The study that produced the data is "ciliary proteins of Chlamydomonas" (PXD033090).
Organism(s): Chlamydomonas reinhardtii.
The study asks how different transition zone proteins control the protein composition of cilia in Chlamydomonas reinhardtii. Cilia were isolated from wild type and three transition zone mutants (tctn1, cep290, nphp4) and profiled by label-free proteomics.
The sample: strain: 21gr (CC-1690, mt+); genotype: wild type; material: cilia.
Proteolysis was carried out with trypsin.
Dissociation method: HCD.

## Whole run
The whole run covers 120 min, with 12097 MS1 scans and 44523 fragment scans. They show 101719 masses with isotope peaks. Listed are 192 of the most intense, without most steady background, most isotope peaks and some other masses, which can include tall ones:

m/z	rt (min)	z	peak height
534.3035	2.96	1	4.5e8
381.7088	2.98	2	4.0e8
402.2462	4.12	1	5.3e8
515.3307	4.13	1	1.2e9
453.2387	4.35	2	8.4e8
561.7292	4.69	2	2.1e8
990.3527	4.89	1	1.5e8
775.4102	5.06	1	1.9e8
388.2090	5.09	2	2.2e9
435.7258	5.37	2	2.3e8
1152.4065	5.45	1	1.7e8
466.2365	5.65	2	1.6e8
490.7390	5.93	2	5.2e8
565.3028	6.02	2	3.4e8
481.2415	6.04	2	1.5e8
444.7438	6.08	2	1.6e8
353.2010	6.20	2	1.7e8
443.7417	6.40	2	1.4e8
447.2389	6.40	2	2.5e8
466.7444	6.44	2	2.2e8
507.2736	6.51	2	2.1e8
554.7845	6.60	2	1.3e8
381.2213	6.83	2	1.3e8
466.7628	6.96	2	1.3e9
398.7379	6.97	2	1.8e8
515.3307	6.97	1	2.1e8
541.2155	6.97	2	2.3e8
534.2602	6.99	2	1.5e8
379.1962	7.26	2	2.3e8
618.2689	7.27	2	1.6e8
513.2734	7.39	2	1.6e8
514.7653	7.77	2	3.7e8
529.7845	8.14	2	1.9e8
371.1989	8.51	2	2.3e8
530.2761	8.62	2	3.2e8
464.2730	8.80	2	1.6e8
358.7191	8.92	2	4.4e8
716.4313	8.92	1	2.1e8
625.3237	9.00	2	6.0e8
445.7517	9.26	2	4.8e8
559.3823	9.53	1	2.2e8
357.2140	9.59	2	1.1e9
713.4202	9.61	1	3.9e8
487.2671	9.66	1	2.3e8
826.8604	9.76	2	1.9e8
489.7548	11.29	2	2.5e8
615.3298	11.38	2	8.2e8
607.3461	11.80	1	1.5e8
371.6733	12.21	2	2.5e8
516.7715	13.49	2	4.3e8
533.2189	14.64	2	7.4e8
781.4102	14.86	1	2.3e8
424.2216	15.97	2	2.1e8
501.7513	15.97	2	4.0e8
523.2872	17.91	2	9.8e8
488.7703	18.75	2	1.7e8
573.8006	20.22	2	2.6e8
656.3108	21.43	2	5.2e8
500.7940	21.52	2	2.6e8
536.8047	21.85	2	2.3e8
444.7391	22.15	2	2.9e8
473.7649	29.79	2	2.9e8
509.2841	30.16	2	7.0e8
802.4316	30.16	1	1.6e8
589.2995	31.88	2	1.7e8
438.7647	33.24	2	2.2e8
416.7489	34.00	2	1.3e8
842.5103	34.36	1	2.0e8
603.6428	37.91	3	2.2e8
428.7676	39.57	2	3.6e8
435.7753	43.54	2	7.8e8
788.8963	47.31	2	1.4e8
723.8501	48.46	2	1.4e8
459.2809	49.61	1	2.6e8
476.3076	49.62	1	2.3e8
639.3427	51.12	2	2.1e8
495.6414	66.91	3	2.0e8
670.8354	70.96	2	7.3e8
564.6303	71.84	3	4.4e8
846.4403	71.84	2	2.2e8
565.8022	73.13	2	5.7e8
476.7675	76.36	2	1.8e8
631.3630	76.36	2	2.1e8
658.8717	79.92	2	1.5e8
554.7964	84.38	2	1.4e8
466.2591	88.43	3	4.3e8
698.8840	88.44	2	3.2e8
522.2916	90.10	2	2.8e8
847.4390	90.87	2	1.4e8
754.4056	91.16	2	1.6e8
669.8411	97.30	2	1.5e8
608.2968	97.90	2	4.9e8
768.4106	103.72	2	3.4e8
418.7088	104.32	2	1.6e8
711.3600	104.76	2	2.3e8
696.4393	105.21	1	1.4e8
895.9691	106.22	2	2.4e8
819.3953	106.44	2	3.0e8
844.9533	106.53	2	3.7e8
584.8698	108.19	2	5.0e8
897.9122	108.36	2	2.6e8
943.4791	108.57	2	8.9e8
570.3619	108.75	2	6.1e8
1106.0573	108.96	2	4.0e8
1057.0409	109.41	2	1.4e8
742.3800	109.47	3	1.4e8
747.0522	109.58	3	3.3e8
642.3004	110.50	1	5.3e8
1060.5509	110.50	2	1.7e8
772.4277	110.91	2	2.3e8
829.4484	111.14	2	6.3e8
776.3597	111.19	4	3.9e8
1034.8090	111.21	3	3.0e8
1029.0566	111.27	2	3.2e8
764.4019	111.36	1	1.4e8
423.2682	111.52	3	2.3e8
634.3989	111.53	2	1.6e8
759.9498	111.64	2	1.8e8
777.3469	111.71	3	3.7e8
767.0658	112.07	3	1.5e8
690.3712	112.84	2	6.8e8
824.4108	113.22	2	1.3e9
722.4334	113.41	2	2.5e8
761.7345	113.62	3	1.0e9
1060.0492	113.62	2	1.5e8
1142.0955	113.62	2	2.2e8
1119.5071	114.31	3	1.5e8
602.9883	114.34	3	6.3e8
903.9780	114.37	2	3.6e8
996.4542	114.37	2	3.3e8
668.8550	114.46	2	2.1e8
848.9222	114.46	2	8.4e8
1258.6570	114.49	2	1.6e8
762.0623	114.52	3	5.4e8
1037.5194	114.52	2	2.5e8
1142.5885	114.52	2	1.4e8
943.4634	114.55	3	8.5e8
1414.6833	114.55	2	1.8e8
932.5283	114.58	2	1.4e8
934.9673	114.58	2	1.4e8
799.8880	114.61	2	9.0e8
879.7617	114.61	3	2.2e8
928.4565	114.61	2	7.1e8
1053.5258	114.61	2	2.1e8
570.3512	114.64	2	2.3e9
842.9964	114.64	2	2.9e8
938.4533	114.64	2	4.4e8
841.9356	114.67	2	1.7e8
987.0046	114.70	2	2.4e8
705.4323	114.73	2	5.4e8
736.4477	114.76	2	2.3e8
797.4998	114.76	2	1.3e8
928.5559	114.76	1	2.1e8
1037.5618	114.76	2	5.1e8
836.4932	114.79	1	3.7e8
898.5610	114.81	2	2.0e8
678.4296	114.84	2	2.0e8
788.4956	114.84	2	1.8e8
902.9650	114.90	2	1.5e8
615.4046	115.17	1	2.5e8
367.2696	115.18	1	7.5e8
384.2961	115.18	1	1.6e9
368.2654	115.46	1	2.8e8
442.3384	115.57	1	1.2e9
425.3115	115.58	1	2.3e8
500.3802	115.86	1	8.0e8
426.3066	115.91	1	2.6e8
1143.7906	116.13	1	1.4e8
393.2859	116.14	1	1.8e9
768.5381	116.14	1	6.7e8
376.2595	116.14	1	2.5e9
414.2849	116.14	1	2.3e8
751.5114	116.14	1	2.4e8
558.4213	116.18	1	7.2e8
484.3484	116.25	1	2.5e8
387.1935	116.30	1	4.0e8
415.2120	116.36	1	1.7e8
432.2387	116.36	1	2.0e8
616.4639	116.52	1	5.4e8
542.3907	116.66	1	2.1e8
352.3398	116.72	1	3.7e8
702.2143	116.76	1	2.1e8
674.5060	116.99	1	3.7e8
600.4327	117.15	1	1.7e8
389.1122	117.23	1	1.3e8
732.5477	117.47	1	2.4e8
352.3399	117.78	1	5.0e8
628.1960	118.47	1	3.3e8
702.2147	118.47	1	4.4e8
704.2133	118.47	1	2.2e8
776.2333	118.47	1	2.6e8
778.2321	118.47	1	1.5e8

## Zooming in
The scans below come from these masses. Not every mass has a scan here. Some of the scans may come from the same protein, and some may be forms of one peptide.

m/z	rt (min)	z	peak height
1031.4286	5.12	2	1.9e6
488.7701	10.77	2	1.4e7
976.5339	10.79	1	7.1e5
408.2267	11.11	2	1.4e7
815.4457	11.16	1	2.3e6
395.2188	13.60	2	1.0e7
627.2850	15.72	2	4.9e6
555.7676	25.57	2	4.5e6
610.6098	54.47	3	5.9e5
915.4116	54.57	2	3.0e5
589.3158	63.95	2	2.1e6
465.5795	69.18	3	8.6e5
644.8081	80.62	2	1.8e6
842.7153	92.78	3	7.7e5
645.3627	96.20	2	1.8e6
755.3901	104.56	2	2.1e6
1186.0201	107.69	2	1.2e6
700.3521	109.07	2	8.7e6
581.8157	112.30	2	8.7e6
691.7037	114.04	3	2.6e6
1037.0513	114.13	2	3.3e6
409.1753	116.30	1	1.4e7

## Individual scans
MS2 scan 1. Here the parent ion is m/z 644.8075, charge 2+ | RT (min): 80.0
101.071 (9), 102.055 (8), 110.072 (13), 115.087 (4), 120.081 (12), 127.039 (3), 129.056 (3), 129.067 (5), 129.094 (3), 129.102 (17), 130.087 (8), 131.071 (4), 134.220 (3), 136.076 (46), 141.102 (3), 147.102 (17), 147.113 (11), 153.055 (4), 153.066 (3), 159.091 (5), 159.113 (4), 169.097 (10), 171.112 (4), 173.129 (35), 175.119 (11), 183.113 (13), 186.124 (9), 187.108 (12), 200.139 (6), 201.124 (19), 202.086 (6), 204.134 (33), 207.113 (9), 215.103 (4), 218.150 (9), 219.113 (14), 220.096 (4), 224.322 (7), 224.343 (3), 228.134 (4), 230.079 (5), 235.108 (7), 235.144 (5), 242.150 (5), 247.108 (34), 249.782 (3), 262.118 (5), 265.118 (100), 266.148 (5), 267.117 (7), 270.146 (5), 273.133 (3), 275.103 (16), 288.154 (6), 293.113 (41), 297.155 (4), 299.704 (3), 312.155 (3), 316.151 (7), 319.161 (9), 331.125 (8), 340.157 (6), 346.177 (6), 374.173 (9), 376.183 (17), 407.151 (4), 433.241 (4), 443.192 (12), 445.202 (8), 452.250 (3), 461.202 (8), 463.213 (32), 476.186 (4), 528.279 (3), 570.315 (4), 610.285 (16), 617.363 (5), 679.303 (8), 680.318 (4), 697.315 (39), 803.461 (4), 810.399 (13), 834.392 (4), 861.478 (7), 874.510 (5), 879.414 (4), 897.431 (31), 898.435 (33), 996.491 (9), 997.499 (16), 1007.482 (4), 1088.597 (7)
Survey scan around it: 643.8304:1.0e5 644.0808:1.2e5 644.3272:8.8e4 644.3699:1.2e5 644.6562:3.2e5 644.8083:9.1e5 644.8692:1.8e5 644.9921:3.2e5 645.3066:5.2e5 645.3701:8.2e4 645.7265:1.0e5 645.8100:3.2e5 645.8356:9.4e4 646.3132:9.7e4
Hits: {"EYVSLSFSGDGK": 0.99}
From: Uncharacterized protein (CHLRE_04g217914v5, A0A2K3DTF4)
Annotated peaks: 102.055: a1, 120.081: Imm-F, 129.102: y1-H2O, 130.087: y1-NH3, 136.076: Imm-Y, 147.113: y1, 173.129: int SL-CO, 183.113: int SL-H2O, 186.124: y2-H2O, 187.108: y2-NH3, 201.124: int SL, 204.134: y2, 207.113: int SF-CO, 230.079: int GDG, 235.108: int SF, 265.118: a2, 270.146: int SLS-H2O, 275.103: b2-H2O, 288.154: int SLS, 293.113: b2, 319.161: y3, 340.157: y7-H2O^2, 374.173: b3-H2O, 376.183: y4, 445.202: y5-H2O, 461.202: b4-H2O, 463.213: y5, 610.285: y6, 679.303: y7-H2O, 697.315: y7, 810.399: y8, 879.414: y9-H2O, 897.431: y9, 898.435: y9 13C, 996.491: y10

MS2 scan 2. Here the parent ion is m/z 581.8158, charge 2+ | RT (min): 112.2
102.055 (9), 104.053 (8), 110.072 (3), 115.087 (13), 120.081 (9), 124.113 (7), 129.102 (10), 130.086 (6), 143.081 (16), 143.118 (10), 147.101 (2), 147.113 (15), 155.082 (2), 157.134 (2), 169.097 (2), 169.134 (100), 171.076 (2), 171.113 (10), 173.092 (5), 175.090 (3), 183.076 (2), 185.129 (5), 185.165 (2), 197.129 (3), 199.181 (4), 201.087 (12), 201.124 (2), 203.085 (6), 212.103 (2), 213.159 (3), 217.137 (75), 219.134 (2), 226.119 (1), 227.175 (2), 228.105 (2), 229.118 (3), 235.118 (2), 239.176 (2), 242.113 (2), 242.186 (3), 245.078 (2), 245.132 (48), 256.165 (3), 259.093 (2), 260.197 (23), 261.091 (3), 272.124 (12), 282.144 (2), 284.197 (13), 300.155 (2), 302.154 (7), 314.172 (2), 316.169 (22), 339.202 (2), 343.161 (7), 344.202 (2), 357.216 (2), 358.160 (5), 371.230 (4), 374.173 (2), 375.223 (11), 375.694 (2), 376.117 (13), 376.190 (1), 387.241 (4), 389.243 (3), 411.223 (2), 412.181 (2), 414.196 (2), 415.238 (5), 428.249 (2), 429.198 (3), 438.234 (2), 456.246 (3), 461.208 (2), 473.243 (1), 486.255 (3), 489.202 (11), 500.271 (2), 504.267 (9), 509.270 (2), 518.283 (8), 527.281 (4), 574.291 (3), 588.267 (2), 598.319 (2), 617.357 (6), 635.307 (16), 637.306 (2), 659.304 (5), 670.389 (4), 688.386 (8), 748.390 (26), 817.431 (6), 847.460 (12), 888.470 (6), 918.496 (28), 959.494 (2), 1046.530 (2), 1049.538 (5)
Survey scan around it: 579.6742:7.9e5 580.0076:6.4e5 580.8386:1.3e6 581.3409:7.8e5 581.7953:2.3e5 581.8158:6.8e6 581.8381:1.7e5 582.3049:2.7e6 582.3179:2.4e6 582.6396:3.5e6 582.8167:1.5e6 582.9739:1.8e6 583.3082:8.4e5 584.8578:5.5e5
Hits: {"LMAVLMEDLK": 0.99}
From: Uncharacterized protein (CHLRE_04g217914v5, A0A2K3DTF4)
Annotated peaks: 102.055: Imm-E, 104.053: Imm-M, 129.102: y1-H2O, 130.086: y1-NH3, 143.118: int AV-CO, 147.113: y1, 171.113: int AV, 175.090: int MA-CO, 185.165: int VL-CO, 201.124: int DL-CO, 203.085: int MA, 213.159: int VL, 217.137: a2, 229.118: int DL, 242.186: y2-H2O, 245.078: int ED, 245.132: b2, 260.197: y2, 261.091: int ME, 284.197: int AVL, 302.154: int MAV, 316.169: b3, 344.202: int VLM, 357.216: y3-H2O, 358.160: int EDL, 374.173: int LME, 375.223: y3, 376.117: int MED, 387.241: a4, 415.238: b4, 473.243: int VLME, 486.255: y4-H2O, 489.202: int LMED, 504.267: y4, 635.307: y5, 748.390: y6, 847.460: y7, 918.496: y8, 1049.538: y9
Apparently also in the isolation window: AAEALAATSAAEAVEELK (3+, m/z 582.30): 143.081: b2, 272.124: b3, 343.161: b4, 456.246: b5, 518.283: y4, 527.281: b6, 598.319: b7, 688.386: y6, 817.431: y7, 888.470: y8, 1046.530: y10

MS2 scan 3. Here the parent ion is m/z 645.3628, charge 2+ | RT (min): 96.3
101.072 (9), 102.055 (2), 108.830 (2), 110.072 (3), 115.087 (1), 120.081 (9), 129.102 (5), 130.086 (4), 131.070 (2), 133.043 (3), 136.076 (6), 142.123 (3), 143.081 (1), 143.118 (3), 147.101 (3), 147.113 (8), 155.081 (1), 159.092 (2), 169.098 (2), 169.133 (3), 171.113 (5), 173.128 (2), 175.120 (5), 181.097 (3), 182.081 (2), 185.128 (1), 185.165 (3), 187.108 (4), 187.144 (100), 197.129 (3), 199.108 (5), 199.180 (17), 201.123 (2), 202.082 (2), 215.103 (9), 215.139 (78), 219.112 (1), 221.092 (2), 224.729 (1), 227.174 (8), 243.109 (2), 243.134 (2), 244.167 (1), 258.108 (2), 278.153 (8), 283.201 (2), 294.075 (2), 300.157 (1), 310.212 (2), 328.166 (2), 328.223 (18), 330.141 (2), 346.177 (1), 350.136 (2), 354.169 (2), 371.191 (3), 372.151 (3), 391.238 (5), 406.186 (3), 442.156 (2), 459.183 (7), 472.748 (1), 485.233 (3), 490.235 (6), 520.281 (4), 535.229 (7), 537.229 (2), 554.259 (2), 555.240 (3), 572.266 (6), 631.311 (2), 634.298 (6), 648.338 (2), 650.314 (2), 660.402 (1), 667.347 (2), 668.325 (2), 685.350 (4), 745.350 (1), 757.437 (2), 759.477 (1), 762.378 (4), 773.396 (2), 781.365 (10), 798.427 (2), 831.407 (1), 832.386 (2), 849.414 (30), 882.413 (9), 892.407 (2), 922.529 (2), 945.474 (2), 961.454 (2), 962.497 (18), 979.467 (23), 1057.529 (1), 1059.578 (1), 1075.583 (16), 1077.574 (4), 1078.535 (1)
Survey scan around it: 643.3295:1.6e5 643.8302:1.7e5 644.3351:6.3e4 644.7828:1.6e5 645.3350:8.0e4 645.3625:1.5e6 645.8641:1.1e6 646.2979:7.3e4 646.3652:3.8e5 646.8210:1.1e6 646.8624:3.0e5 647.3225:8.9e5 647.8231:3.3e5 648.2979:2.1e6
Hits: {"TLLLSNQEIMK": 0.99}
From: Uncharacterized protein (CHLRE_04g217914v5, A0A2K3DTF4)
Annotated peaks: 101.072: Imm-Q, 102.055: Imm-E, 129.102: y1-H2O, 130.086: y1-NH3, 147.113: y1, 173.128: int LS-CO, 187.144: a2, 197.129: b2-H2O, 199.180: int LL-CO, 201.123: int LS, 202.082: int SN, 215.139: b2, 227.174: int LL, 243.109: int NQ, 243.134: int EI, 258.108: int QE, 278.153: y2, 310.212: b3-H2O, 328.223: b3, 330.141: int SNQ, 371.191: int QEI, 372.151: int NQE, 391.238: y3, 459.183: int SNQE, 472.748: y8-H2O^2, 485.233: int NQEI, 520.281: y4, 631.311: y5-NH3, 648.338: y5, 745.350: y6-NH3, 762.378: y6, 831.407: y7-H2O, 832.386: y7-NH3, 849.414: y7, 945.474: y8-NH3, 962.497: y8, 1075.583: y9

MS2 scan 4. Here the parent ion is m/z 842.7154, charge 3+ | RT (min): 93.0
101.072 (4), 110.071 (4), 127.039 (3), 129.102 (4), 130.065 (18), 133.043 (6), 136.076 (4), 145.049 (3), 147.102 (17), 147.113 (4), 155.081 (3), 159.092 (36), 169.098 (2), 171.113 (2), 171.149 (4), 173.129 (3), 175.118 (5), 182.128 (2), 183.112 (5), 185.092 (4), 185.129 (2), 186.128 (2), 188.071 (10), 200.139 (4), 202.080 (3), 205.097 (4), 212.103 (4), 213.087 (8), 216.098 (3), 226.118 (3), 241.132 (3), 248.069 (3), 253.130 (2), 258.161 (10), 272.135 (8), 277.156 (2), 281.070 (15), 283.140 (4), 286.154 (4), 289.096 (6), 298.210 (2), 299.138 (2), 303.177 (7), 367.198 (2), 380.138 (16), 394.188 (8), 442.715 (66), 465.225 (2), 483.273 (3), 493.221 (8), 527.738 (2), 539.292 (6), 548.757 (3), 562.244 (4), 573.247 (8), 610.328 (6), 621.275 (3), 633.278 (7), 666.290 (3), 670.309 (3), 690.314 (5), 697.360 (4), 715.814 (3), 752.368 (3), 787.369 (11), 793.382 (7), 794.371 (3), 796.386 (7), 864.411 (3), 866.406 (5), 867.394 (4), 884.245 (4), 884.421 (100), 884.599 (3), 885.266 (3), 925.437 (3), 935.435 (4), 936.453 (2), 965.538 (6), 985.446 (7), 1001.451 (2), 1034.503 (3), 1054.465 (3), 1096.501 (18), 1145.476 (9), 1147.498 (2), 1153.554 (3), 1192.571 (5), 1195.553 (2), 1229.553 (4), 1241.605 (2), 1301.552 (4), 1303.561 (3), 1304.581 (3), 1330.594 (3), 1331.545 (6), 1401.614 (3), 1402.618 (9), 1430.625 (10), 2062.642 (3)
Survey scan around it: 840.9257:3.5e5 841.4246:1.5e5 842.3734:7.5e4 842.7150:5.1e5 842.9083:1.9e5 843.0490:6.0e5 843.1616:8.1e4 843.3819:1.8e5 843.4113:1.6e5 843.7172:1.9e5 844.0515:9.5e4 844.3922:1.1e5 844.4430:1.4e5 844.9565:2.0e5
Hits: {"RDPGLASC[+57.0215]QC[+57.0215]WVPDPPGSNEQR": 0.99}
From: Uncharacterized protein (CHLRE_04g217914v5, A0A2K3DTF4)
Annotated peaks: 101.072: Imm-Q, 133.043: Imm-C(cam), 155.081: int PG, 159.092: Imm-W, 171.113: int GL, 175.118: y1, 185.092: int DP-CO, 185.129: int LA, 202.080: int SN, 205.097: b4-NH3^2, 213.087: int DP, 248.069: int SC[+57.0215], 272.135: b2, 286.154: y2-NH3, 289.096: int C[+57.0215]Q, 303.177: y2, 394.188: y7^2, 442.715: y8^2, 493.221: b9^2, 539.292: b5, 548.757: y10^2, 573.247: b10^2, 610.328: b6, 666.290: b11^2, 690.314: y6, 697.360: b7, 715.814: b12^2, 787.369: y7, 866.406: y8-H2O, 867.394: y8-NH3, 884.421: y8, 985.446: b9, 1096.501: y10, 1145.476: b10, 1195.553: y11, 1303.561: a11, 1331.545: b11, 1430.625: b12

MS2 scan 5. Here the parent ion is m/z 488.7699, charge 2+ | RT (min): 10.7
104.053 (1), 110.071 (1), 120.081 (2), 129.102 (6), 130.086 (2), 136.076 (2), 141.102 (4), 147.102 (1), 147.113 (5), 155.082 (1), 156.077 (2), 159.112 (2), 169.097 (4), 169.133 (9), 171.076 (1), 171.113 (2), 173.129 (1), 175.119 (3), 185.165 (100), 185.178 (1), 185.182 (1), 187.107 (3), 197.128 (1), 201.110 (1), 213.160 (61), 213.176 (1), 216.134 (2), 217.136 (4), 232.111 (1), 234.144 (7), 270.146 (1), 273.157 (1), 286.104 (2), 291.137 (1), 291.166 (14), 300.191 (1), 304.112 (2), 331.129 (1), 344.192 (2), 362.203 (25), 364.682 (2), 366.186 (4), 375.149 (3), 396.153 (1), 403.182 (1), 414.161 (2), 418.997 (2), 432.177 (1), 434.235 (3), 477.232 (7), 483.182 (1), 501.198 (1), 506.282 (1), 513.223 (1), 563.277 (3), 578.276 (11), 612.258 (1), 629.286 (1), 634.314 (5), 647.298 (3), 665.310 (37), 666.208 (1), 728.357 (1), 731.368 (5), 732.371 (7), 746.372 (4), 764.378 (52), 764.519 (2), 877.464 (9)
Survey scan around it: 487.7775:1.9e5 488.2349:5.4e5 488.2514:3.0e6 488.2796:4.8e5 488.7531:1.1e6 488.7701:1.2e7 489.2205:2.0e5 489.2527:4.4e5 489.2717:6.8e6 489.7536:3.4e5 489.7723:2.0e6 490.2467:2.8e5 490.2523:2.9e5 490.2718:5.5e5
Hits: {"VLVSTDAGSK": 0.99}
From: Uncharacterized protein (CHLRE_04g217914v5, A0A2K3DTF4)
Annotated peaks: 129.102: y1-H2O, 130.086: y1-NH3, 147.113: y1, 159.112: int VS-CO, 169.097: int VS-H2O, 185.165: a2, 187.107: int VS, 213.160: b2, 216.134: y2-H2O, 234.144: y2, 273.157: y3-H2O, 286.104: int STD-H2O, 291.166: y3, 300.191: int LVS, 304.112: int STD, 344.192: y4-H2O, 362.203: y4, 375.149: int STDA, 403.182: int VSTD, 477.232: y5, 578.276: y6, 647.298: y7-H2O, 665.310: y7, 746.372: y8-H2O, 764.378: y8, 877.464: y9

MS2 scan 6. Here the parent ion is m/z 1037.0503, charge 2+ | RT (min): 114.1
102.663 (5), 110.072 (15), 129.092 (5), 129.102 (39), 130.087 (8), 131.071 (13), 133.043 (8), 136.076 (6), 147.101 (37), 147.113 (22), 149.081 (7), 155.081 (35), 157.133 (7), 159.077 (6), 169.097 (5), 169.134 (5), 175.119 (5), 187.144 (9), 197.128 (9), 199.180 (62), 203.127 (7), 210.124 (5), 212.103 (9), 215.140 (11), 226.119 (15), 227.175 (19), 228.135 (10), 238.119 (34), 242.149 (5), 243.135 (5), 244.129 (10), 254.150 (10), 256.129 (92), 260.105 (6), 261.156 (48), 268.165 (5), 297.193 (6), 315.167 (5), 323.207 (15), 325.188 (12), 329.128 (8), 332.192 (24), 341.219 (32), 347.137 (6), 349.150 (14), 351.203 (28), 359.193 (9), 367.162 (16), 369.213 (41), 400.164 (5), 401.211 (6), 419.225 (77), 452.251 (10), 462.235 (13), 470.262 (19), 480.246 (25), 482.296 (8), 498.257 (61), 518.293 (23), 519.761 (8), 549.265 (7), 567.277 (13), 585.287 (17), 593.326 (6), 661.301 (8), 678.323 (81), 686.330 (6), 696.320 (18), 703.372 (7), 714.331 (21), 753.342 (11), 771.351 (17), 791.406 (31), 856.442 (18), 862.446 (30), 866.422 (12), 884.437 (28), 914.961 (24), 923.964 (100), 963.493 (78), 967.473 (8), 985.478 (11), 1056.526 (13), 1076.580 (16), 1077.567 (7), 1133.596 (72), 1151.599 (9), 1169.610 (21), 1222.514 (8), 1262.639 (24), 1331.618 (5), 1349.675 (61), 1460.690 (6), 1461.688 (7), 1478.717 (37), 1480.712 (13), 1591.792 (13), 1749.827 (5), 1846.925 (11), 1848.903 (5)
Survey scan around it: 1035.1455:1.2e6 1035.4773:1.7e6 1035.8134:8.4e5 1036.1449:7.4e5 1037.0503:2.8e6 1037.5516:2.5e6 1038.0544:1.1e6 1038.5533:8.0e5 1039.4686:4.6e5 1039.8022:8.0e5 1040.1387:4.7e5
Hits: {"LIPGTLESEGITAIC[+57.0215]VSANK": 0.99}
From: Uncharacterized protein (CHLRE_04g217914v5, A0A2K3DTF4)
Annotated peaks: 129.102: y1-H2O, 130.087: y1-NH3, 133.043: Imm-C(cam), 147.113: y1, 155.081: int PG, 159.077: int GT, 187.144: int TL-CO, 197.128: int TL-H2O, 199.180: a2, 215.140: int TL, 227.175: b2, 238.119: int PGT-H2O, 243.135: int LE, 244.129: y2-NH3, 256.129: int PGT, 260.105: int C[+57.0215]V, 261.156: y2, 268.165: int IPG, 315.167: y3-NH3, 329.128: int C[+57.0215]VS-H2O, 332.192: y3, 347.137: int C[+57.0215]VS, 369.213: int IPGT, 401.211: y4-H2O, 419.225: y4, 482.296: b5, 498.257: int PGTLE, 518.293: y5, 585.287: int PGTLES, 661.301: y6-NH3, 678.323: y6, 791.406: y7, 862.446: y8, 914.961: y18-H2O^2, 923.964: y18^2, 963.493: y9, 1076.580: y10, 1133.596: y11, 1262.639: y12, 1349.675: y13, 1461.688: y14-NH3, 1478.717: y14, 1591.792: y15, 1846.925: y18

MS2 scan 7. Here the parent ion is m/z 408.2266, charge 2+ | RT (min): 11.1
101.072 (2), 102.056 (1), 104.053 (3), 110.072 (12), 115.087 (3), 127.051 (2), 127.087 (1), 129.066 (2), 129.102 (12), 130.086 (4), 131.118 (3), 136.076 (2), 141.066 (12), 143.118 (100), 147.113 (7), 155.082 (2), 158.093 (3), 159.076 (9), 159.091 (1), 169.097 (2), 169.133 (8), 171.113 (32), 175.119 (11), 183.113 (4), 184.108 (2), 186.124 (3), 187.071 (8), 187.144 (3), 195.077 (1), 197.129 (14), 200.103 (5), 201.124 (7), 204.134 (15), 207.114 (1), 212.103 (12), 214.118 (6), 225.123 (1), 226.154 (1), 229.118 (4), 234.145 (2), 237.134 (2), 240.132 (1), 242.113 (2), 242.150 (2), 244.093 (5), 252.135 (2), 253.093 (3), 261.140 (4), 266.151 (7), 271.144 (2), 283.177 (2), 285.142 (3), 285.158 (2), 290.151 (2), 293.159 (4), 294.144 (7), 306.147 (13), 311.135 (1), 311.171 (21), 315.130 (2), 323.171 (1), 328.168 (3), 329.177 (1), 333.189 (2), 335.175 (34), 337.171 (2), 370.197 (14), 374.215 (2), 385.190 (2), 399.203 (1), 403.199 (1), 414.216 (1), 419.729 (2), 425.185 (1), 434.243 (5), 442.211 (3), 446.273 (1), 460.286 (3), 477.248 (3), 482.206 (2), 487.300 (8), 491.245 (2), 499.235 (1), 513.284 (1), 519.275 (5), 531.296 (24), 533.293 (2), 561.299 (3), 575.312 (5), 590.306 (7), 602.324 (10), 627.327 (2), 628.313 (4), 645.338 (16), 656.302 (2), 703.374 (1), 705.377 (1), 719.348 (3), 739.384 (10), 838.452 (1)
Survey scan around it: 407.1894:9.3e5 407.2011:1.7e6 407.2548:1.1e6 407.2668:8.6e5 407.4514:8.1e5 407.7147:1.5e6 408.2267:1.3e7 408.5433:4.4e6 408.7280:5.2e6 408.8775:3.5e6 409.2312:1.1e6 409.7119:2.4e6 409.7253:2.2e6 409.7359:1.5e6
Hits: {"AVNPVMGK": 0.99}
From: Uncharacterized protein (CHLRE_04g217914v5, A0A2K3DTF4)
Annotated peaks: 104.053: Imm-M, 129.102: y1-H2O, 130.086: y1-NH3, 143.118: a2, 147.113: y1, 169.133: int PV-CO, 171.113: b2, 184.108: int NP-CO, 186.124: y2-H2O, 197.129: int PV, 204.134: y2, 212.103: int NP, 214.118: int VN, 266.151: y5^2, 285.158: b3, 311.171: int VNP, 323.171: y6^2, 328.168: int PVM, 335.175: y3, 385.190: int PVMG, 434.243: y4, 442.211: int NPVM, 531.296: y5, 628.313: y6-NH3, 645.338: y6
Apparently also in the isolation window: ADAGAVHDLQAR (3+, m/z 408.54): 175.119: y1, 187.071: b2, 315.130: b4, 374.215: y3, 487.300: y4, 602.324: y5, 739.384: y6, 838.452: y7

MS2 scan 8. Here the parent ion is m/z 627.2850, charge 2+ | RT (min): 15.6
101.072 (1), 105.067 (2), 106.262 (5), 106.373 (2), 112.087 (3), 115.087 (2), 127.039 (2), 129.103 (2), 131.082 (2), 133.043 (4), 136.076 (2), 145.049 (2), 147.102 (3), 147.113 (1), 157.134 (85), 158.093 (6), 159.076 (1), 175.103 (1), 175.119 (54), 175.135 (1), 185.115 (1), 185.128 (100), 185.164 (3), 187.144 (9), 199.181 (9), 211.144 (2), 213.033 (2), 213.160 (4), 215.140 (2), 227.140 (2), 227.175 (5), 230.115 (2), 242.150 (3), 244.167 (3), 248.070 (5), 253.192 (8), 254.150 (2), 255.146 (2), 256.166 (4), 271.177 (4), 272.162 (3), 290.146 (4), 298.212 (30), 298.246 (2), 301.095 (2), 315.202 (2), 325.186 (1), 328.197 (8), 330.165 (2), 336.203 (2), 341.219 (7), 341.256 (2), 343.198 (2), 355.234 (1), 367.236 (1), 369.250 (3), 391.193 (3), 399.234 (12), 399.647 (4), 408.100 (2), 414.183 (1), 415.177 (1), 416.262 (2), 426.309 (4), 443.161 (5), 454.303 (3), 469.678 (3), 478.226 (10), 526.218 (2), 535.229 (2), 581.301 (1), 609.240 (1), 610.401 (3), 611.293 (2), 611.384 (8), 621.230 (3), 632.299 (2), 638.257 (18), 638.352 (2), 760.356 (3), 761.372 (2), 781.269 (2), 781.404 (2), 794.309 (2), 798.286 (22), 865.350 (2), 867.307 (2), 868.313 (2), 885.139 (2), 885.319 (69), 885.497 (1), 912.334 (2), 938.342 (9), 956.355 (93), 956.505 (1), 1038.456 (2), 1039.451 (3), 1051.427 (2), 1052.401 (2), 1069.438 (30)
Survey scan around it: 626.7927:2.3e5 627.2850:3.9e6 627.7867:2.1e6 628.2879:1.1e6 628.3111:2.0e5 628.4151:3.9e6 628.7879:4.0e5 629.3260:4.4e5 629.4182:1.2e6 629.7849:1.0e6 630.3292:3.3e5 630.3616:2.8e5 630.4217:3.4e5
Hits: {"ALIASC[+57.0215]C[+57.0215]STDR": 0.99}
From: Uncharacterized protein (CHLRE_04g217914v5, A0A2K3DTF4)
Annotated peaks: 112.087: Imm-R-NH3, 131.082: int AS-CO, 133.043: Imm-C(cam), 157.134: a2, 158.093: y1-NH3, 159.076: int AS, 175.119: y1, 185.128: b2, 199.181: int LI-CO, 227.175: int LI, 248.070: int SC[+57.0215], 254.150: int IAS-H2O, 272.162: int IAS, 290.146: y2, 298.212: b3, 341.256: a4, 369.250: b4, 391.193: y3, 399.647: y6^2, 408.100: int SC[+57.0215]C[+57.0215], 443.161: y7^2, 469.678: y8-H2O^2, 478.226: y4, 526.218: y9-H2O^2, 535.229: y9^2, 621.230: y5-NH3, 638.257: y5, 798.286: y6, 867.307: y7-H2O, 868.313: y7-H2O 13C, 885.319: y7, 938.342: y8-H2O, 956.355: y8, 1051.427: y9-H2O, 1069.438: y9

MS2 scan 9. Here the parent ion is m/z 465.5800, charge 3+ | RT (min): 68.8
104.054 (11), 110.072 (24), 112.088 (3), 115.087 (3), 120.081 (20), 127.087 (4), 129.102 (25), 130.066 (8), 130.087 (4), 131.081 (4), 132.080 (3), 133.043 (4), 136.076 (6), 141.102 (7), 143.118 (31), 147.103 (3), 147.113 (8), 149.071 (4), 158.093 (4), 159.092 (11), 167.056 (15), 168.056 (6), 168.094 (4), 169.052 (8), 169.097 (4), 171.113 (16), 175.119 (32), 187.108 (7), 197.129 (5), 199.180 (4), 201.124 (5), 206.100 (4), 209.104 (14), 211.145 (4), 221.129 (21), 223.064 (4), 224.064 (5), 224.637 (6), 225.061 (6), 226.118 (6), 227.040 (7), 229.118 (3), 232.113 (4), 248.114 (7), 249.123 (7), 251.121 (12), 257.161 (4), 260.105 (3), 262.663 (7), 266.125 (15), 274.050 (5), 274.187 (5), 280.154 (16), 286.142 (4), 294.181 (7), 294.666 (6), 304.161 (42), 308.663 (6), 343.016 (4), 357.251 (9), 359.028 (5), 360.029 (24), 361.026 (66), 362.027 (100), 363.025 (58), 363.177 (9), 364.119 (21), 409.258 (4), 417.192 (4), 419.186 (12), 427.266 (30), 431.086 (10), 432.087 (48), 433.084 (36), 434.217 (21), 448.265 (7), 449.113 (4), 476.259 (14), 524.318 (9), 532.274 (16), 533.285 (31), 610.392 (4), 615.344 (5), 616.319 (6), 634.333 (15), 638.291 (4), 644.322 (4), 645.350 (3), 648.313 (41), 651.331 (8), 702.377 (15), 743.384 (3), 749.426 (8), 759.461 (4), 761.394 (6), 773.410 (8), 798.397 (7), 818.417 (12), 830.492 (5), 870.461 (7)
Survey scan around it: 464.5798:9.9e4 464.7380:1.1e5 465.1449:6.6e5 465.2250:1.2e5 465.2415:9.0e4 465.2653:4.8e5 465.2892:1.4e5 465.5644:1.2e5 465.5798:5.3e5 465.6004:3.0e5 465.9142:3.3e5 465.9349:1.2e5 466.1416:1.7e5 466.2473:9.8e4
Hits: {"HAGPITGLDVC[+57.0215]VR": 0.99}
From: Uncharacterized protein (CHLRE_04g217914v5, A0A2K3DTF4)
Annotated peaks: 110.072: Imm-H, 112.088: Imm-R-NH3, 133.043: Imm-C(cam), 158.093: y1-NH3, 175.119: y1, 209.104: b2, 226.118: int AGP, 248.114: b3-H2O, 257.161: y2-NH3, 266.125: b3, 274.187: y2, 280.154: b6-H2O^2, 286.142: int GLD, 308.663: b7-H2O^2, 363.177: b4, 417.192: y3-NH3, 434.217: y3, 448.265: a5, 476.259: b5, 533.285: y4, 616.319: b7-H2O, 634.333: b7, 648.313: y5, 743.384: y6-H2O, 761.394: y6, 818.417: y7

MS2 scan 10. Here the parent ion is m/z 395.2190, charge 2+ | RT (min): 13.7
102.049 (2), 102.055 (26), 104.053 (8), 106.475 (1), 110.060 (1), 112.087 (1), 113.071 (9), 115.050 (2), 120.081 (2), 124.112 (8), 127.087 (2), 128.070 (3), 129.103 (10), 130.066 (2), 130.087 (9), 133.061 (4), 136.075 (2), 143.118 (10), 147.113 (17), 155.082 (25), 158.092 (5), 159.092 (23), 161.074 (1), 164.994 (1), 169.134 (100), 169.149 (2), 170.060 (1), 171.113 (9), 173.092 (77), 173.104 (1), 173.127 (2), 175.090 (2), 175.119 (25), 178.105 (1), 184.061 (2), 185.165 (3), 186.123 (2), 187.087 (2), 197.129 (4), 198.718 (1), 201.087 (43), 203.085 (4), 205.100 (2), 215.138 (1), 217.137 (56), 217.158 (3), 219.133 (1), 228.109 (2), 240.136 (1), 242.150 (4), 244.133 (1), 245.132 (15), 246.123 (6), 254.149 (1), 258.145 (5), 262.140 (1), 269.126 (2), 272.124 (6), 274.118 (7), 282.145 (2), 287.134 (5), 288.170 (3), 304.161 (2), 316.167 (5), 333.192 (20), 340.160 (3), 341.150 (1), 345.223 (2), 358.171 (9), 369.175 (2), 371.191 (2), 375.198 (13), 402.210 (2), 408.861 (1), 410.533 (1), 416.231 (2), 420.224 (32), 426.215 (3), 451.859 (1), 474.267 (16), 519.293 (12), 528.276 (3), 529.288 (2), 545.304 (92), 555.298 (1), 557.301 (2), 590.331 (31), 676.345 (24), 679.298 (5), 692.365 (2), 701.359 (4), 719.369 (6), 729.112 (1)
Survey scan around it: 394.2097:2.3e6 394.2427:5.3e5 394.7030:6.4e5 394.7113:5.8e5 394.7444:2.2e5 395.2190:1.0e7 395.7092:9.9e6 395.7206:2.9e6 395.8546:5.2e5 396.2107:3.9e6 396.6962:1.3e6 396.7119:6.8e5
Hits: {"LMAVAER": 0.99}
From: Uncharacterized protein (CHLRE_04g217914v5, A0A2K3DTF4)
Annotated peaks: 102.055: Imm-E, 104.053: Imm-M, 112.087: Imm-R-NH3, 158.092: y1-NH3, 175.119: y1, 217.137: a2, 242.150: int AVA, 245.132: b2, 287.134: y2-NH3, 288.170: a3, 304.161: y2, 316.167: b3, 358.171: y3-NH3, 375.198: y3, 474.267: y4, 528.276: y5-NH3, 545.304: y5, 676.345: y6
Apparently also in the isolation window: AEAVSWK (2+, m/z 395.71): 147.113: y1, 201.087: b2, 272.124: b3, 333.192: y2, 371.191: b4, 420.224: y3, 519.293: y4, 590.331: y5, 719.369: y6

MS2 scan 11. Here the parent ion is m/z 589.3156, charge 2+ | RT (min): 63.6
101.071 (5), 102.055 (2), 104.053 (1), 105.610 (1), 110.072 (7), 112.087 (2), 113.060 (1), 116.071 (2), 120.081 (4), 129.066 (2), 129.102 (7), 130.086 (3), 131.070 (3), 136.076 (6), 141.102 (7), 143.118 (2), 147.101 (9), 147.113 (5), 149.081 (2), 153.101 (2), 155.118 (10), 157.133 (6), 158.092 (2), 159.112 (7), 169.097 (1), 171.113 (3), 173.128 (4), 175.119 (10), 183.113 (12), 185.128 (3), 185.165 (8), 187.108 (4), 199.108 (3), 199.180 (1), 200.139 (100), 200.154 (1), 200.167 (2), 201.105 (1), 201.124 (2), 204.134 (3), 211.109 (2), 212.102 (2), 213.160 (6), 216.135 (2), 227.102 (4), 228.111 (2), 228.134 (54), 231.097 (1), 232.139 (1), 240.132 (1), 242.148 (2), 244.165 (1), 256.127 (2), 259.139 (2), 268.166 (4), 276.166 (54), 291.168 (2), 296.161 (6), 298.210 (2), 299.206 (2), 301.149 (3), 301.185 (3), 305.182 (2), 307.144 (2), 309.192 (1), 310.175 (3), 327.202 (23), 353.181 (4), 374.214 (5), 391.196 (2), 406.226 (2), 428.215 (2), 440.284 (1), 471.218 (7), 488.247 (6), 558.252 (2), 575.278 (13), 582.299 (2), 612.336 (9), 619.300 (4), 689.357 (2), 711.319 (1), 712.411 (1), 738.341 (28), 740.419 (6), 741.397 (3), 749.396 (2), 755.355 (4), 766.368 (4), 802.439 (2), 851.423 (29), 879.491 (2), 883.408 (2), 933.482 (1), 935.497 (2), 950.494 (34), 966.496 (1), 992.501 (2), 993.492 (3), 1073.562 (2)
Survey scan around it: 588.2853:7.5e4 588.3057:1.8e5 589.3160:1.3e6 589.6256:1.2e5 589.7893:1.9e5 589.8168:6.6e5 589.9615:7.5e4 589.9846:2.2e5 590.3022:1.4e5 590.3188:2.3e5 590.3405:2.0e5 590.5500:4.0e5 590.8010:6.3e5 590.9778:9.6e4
Hits: {"NIVLYSPDTR": 0.99}
From: Uncharacterized protein (CHLRE_04g217914v5, A0A2K3DTF4)
Annotated peaks: 112.087: Imm-R-NH3, 136.076: Imm-Y, 158.092: y1-NH3, 175.119: y1, 185.165: int IV-CO, 200.139: a2, 211.109: b2-NH3, 213.160: int IV, 228.134: b2, 259.139: y2-NH3, 276.166: y2, 299.206: a3, 309.192: b3-H2O, 310.175: b3-NH3, 327.202: b3, 391.196: y3, 440.284: b4, 471.218: y4-NH3, 488.247: y4, 558.252: y5-NH3, 575.278: y5, 738.341: y6, 851.423: y7, 950.494: y8

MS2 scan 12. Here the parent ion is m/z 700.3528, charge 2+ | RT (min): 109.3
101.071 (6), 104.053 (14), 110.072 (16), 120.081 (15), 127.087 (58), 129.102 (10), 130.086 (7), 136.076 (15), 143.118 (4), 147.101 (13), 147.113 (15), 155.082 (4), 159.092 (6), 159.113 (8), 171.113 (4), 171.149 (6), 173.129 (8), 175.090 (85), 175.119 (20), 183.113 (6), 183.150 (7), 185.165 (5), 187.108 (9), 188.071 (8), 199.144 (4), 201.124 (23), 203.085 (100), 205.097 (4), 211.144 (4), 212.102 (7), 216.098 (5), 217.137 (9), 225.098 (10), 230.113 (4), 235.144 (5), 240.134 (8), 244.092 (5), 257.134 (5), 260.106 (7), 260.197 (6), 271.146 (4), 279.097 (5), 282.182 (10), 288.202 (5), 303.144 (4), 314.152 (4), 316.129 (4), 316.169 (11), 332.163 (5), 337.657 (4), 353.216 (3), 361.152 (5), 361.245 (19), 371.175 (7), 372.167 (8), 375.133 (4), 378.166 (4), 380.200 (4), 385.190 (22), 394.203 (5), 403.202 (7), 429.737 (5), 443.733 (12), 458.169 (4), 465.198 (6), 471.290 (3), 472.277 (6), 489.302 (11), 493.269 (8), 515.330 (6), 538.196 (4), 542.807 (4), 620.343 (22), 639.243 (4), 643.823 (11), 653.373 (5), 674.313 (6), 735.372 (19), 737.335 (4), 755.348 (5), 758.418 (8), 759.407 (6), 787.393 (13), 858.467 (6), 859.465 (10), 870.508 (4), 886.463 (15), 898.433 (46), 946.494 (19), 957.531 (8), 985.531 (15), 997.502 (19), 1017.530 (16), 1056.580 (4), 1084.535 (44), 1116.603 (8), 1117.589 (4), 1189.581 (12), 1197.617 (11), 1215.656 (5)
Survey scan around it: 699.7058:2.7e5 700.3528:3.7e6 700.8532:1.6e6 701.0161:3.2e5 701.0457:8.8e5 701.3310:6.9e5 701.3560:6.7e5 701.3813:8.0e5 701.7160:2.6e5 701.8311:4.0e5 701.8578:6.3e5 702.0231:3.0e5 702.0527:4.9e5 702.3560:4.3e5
Hits: {"AMISVYDMQTLK": 0.99}
From: Uncharacterized protein (CHLRE_04g217914v5, A0A2K3DTF4)
Annotated peaks: 101.071: Imm-Q, 104.053: Imm-M, 129.102: y1-H2O, 130.086: y1-NH3, 136.076: Imm-Y, 147.113: y1, 159.113: int SV-CO, 173.129: int IS-CO, 175.090: a2, 183.113: int IS-H2O, 187.108: int SV, 201.124: int IS, 203.085: b2, 212.102: int QT-H2O, 230.113: int QT, 260.106: int MQ, 260.197: y2, 279.097: int YD, 314.152: int MIS-H2O, 316.169: b3, 332.163: int MIS, 361.152: int MQT, 361.245: y3, 375.133: int DMQ, 378.166: int VYD, 385.190: b4-H2O, 403.202: b4, 465.198: int SVYD, 471.290: y4-H2O, 472.277: y4-NH3, 489.302: y4, 538.196: int YDMQ, 620.343: y5, 735.372: y6, 898.433: y7, 997.502: y8, 1084.535: y9, 1197.617: y10

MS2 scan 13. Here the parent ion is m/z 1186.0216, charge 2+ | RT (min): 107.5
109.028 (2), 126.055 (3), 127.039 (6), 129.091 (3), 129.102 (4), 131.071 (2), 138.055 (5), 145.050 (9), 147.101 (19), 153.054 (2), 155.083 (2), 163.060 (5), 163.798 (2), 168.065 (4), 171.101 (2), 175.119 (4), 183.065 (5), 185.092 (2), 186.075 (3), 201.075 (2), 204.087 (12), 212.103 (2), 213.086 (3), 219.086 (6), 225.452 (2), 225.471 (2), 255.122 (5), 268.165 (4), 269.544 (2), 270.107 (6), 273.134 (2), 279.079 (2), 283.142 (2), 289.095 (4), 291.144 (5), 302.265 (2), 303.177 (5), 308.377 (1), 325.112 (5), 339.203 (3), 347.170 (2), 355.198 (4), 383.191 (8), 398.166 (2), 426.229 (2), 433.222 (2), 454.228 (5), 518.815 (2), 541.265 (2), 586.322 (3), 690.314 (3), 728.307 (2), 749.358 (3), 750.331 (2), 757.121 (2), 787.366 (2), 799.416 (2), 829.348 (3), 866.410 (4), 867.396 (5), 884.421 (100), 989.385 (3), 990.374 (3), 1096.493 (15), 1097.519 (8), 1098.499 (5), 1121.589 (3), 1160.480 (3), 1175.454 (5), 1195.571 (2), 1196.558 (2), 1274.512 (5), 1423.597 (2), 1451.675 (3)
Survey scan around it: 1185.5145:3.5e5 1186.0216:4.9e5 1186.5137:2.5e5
Hits: {"DPGLASC[+57.0215]QC[+57.0215]WVPDPPGSNEQR via the M+1 peak": 0.99}
From: Uncharacterized protein (CHLRE_04g217914v5, A0A2K3DTF4)
Annotated peaks: 155.083: int PG, 175.119: y1, 185.092: a2, 213.086: b2, 268.165: int PGL, 270.107: b3, 289.095: int C[+57.0215]Q, 303.177: y2, 339.203: int PGLA, 355.198: a4, 383.191: b4, 454.228: b5, 541.265: b6, 690.314: y6, 787.366: y7, 829.348: b8, 866.410: y8-H2O, 867.396: y8-NH3, 884.421: y8, 989.385: b9, 1096.493: y10, 1175.454: b10, 1195.571: y11, 1274.512: b11

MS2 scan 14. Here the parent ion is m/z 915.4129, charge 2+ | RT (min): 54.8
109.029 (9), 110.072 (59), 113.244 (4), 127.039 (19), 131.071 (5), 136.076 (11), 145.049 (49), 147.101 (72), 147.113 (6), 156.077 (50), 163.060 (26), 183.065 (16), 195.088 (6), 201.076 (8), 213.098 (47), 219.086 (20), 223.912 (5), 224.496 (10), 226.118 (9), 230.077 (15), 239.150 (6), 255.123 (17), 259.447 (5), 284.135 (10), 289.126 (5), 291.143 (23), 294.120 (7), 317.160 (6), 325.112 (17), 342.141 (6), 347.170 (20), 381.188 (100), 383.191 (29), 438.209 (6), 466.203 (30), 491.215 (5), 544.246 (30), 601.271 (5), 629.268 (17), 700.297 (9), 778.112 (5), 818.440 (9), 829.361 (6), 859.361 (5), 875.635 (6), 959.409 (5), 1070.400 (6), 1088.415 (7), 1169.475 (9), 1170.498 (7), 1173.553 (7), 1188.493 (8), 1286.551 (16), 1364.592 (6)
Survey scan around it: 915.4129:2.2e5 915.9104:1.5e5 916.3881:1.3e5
Hits: {"DNVHYAEDGSVVYPAGH": 0.99}
From: Uncharacterized protein (CHLRE_04g217914v5, A0A2K3DTF4)
Annotated peaks: 110.072: Imm-H, 136.076: Imm-Y, 156.077: y1, 195.088: y2-H2O, 213.098: y2, 226.118: int PAG, 230.077: b2, 284.135: y3, 381.188: y4, 438.209: a4, 466.203: b4, 544.246: y5, 601.271: y12^2, 629.268: b5, 700.297: b6, 829.361: b7, 1070.400: b10-H2O, 1088.415: b10, 1169.475: b11-H2O, 1286.551: b12, 1364.592: y13

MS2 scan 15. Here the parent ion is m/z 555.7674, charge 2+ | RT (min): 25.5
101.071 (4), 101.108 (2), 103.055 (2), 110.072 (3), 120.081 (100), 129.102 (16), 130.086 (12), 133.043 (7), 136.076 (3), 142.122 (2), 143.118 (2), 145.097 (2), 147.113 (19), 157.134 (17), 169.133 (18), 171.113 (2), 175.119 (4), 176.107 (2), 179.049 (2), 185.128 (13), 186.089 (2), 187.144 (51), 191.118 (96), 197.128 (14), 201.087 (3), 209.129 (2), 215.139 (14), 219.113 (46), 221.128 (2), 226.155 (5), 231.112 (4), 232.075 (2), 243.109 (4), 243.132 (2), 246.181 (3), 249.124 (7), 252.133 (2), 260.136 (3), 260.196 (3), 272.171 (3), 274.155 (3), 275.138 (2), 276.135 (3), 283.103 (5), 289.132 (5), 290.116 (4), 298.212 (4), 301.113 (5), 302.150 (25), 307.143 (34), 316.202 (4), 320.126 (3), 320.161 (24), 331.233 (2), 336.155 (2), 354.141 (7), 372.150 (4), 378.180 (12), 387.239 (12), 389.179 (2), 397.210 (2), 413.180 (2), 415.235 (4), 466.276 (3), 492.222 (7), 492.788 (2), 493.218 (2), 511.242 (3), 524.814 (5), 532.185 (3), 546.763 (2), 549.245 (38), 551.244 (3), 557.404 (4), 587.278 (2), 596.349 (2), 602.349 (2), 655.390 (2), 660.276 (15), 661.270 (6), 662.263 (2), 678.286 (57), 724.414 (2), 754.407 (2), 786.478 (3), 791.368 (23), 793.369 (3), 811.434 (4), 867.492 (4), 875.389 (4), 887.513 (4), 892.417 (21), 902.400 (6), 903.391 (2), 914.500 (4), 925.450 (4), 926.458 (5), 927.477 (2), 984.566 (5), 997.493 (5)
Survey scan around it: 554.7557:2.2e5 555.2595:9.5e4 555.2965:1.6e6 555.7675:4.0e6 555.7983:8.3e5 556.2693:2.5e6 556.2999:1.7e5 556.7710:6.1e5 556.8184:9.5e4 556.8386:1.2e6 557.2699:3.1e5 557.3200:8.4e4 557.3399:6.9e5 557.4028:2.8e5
Hits: {"AFTIEGNAC[+57.0215]K": 0.99}
From: Uncharacterized protein (CHLRE_04g217914v5, A0A2K3DTF4)
Annotated peaks: 101.108: Imm-K, 120.081: Imm-F, 129.102: y1-H2O, 130.086: y1-NH3, 133.043: Imm-C(cam), 147.113: y1, 186.089: int NA, 187.144: int TI-CO, 191.118: a2, 197.128: int TI-H2O, 215.139: int TI, 219.113: b2, 221.128: int FT-CO, 231.112: int FT-H2O, 232.075: int AC[+57.0215], 243.109: int GNA, 243.132: int IE, 249.124: int FT, 283.103: int EGN-H2O, 289.132: y2-H2O, 290.116: y2-NH3, 301.113: int EGN, 302.150: b3-H2O, 307.143: y2, 320.161: b3, 372.150: int EGNA, 378.180: y3, 415.235: b4-H2O, 492.222: y4, 511.242: y9-H2O^2, 546.763: precursor-H2O^2, 549.245: y5, 660.276: y6-H2O, 678.286: y6, 791.368: y7, 875.389: y8-NH3, 892.417: y8

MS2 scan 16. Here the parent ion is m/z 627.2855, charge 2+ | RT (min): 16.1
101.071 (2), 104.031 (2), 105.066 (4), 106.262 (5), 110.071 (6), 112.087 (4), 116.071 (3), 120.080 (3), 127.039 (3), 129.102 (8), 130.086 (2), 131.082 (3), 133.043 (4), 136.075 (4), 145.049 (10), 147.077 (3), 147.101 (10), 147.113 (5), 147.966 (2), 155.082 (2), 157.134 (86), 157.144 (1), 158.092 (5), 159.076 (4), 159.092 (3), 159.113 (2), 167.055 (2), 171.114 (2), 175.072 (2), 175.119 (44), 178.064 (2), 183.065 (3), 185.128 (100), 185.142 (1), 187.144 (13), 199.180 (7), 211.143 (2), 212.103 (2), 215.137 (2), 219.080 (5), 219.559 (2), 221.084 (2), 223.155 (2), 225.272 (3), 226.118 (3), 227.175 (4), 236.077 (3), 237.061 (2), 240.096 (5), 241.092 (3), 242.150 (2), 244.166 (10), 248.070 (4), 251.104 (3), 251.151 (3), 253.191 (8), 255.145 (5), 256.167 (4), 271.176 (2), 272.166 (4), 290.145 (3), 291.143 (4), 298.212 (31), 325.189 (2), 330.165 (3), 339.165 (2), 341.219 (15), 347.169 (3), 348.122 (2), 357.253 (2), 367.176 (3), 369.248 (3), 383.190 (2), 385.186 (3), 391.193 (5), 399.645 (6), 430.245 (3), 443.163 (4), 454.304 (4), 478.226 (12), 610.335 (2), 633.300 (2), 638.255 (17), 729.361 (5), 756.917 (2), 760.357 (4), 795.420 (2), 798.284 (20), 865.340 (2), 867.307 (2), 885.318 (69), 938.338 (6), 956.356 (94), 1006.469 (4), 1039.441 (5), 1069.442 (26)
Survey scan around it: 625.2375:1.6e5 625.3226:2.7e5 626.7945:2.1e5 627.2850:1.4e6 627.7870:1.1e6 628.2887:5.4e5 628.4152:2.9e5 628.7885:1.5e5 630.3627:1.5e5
Same precursor as scan 8. Recurring here: scan 8's y4, y5, y6, y6^2, y7, y7^2, y8 and y9.
Hits: {"ALIASC[+57.0215]C[+57.0215]STDR": 0.99}
From: Uncharacterized protein (CHLRE_04g217914v5, A0A2K3DTF4)
Annotated peaks: 112.087: Imm-R-NH3, 131.082: int AS-CO, 133.043: Imm-C(cam), 157.134: a2, 158.092: y1-NH3, 159.076: int AS, 175.119: y1, 185.128: b2, 199.180: int LI-CO, 227.175: int LI, 248.070: int SC[+57.0215], 290.145: y2, 298.212: b3, 369.248: b4, 391.193: y3, 399.645: y6^2, 443.163: y7^2, 478.226: y4, 638.255: y5, 798.284: y6, 867.307: y7-H2O, 885.318: y7, 938.338: y8-H2O, 956.356: y8, 1069.442: y9

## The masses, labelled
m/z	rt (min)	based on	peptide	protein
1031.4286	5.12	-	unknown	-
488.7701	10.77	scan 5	VLVSTDAGSK	Uncharacterized protein (A0A2K3DTF4)
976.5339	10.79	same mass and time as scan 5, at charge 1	VLVSTDAGSK	Uncharacterized protein (A0A2K3DTF4)
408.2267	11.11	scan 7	AVNPVMGK	Uncharacterized protein (A0A2K3DTF4)
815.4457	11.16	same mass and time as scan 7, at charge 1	AVNPVMGK	Uncharacterized protein (A0A2K3DTF4)
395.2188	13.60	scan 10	LMAVAER	Uncharacterized protein (A0A2K3DTF4)
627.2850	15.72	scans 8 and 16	ALIASC[+57.0215]C[+57.0215]STDR	Uncharacterized protein (A0A2K3DTF4)
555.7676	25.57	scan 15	AFTIEGNAC[+57.0215]K	Uncharacterized protein (A0A2K3DTF4)
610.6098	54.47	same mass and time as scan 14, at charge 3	DNVHYAEDGSVVYPAGH	Uncharacterized protein (A0A2K3DTF4)
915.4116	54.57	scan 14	DNVHYAEDGSVVYPAGH	Uncharacterized protein (A0A2K3DTF4)
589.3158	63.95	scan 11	NIVLYSPDTR	Uncharacterized protein (A0A2K3DTF4)
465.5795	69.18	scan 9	HAGPITGLDVC[+57.0215]VR	Uncharacterized protein (A0A2K3DTF4)
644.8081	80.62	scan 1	EYVSLSFSGDGK	Uncharacterized protein (A0A2K3DTF4)
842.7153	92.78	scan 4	RDPGLASC[+57.0215]QC[+57.0215]WVPDPPGSNEQR	Uncharacterized protein (A0A2K3DTF4)
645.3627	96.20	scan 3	TLLLSNQEIMK	Uncharacterized protein (A0A2K3DTF4)
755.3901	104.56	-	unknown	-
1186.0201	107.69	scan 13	DPGLASC[+57.0215]QC[+57.0215]WVPDPPGSNEQR via the M+1 peak	Uncharacterized protein (A0A2K3DTF4)
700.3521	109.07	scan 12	AMISVYDMQTLK	Uncharacterized protein (A0A2K3DTF4)
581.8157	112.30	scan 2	LMAVLMEDLK	Uncharacterized protein (A0A2K3DTF4)
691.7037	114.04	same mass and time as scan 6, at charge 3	LIPGTLESEGITAIC[+57.0215]VSANK	Uncharacterized protein (A0A2K3DTF4)
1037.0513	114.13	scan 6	LIPGTLESEGITAIC[+57.0215]VSANK	Uncharacterized protein (A0A2K3DTF4)
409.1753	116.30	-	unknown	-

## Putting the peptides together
- Scans 1, 2, 3, 4, 5, 6, 7, 8, 9, 10, 11, 12, 13, 14, 15 and 16: 15 peptides of Uncharacterized protein (CHLRE_04g217914v5, A0A2K3DTF4). These scans cover residues 20-46, 50-69, 71-77, 81-92, 96-117, 187-216, 283-292, 316-326, 340-352, 354-364 and 408-417 of its 1316 residues.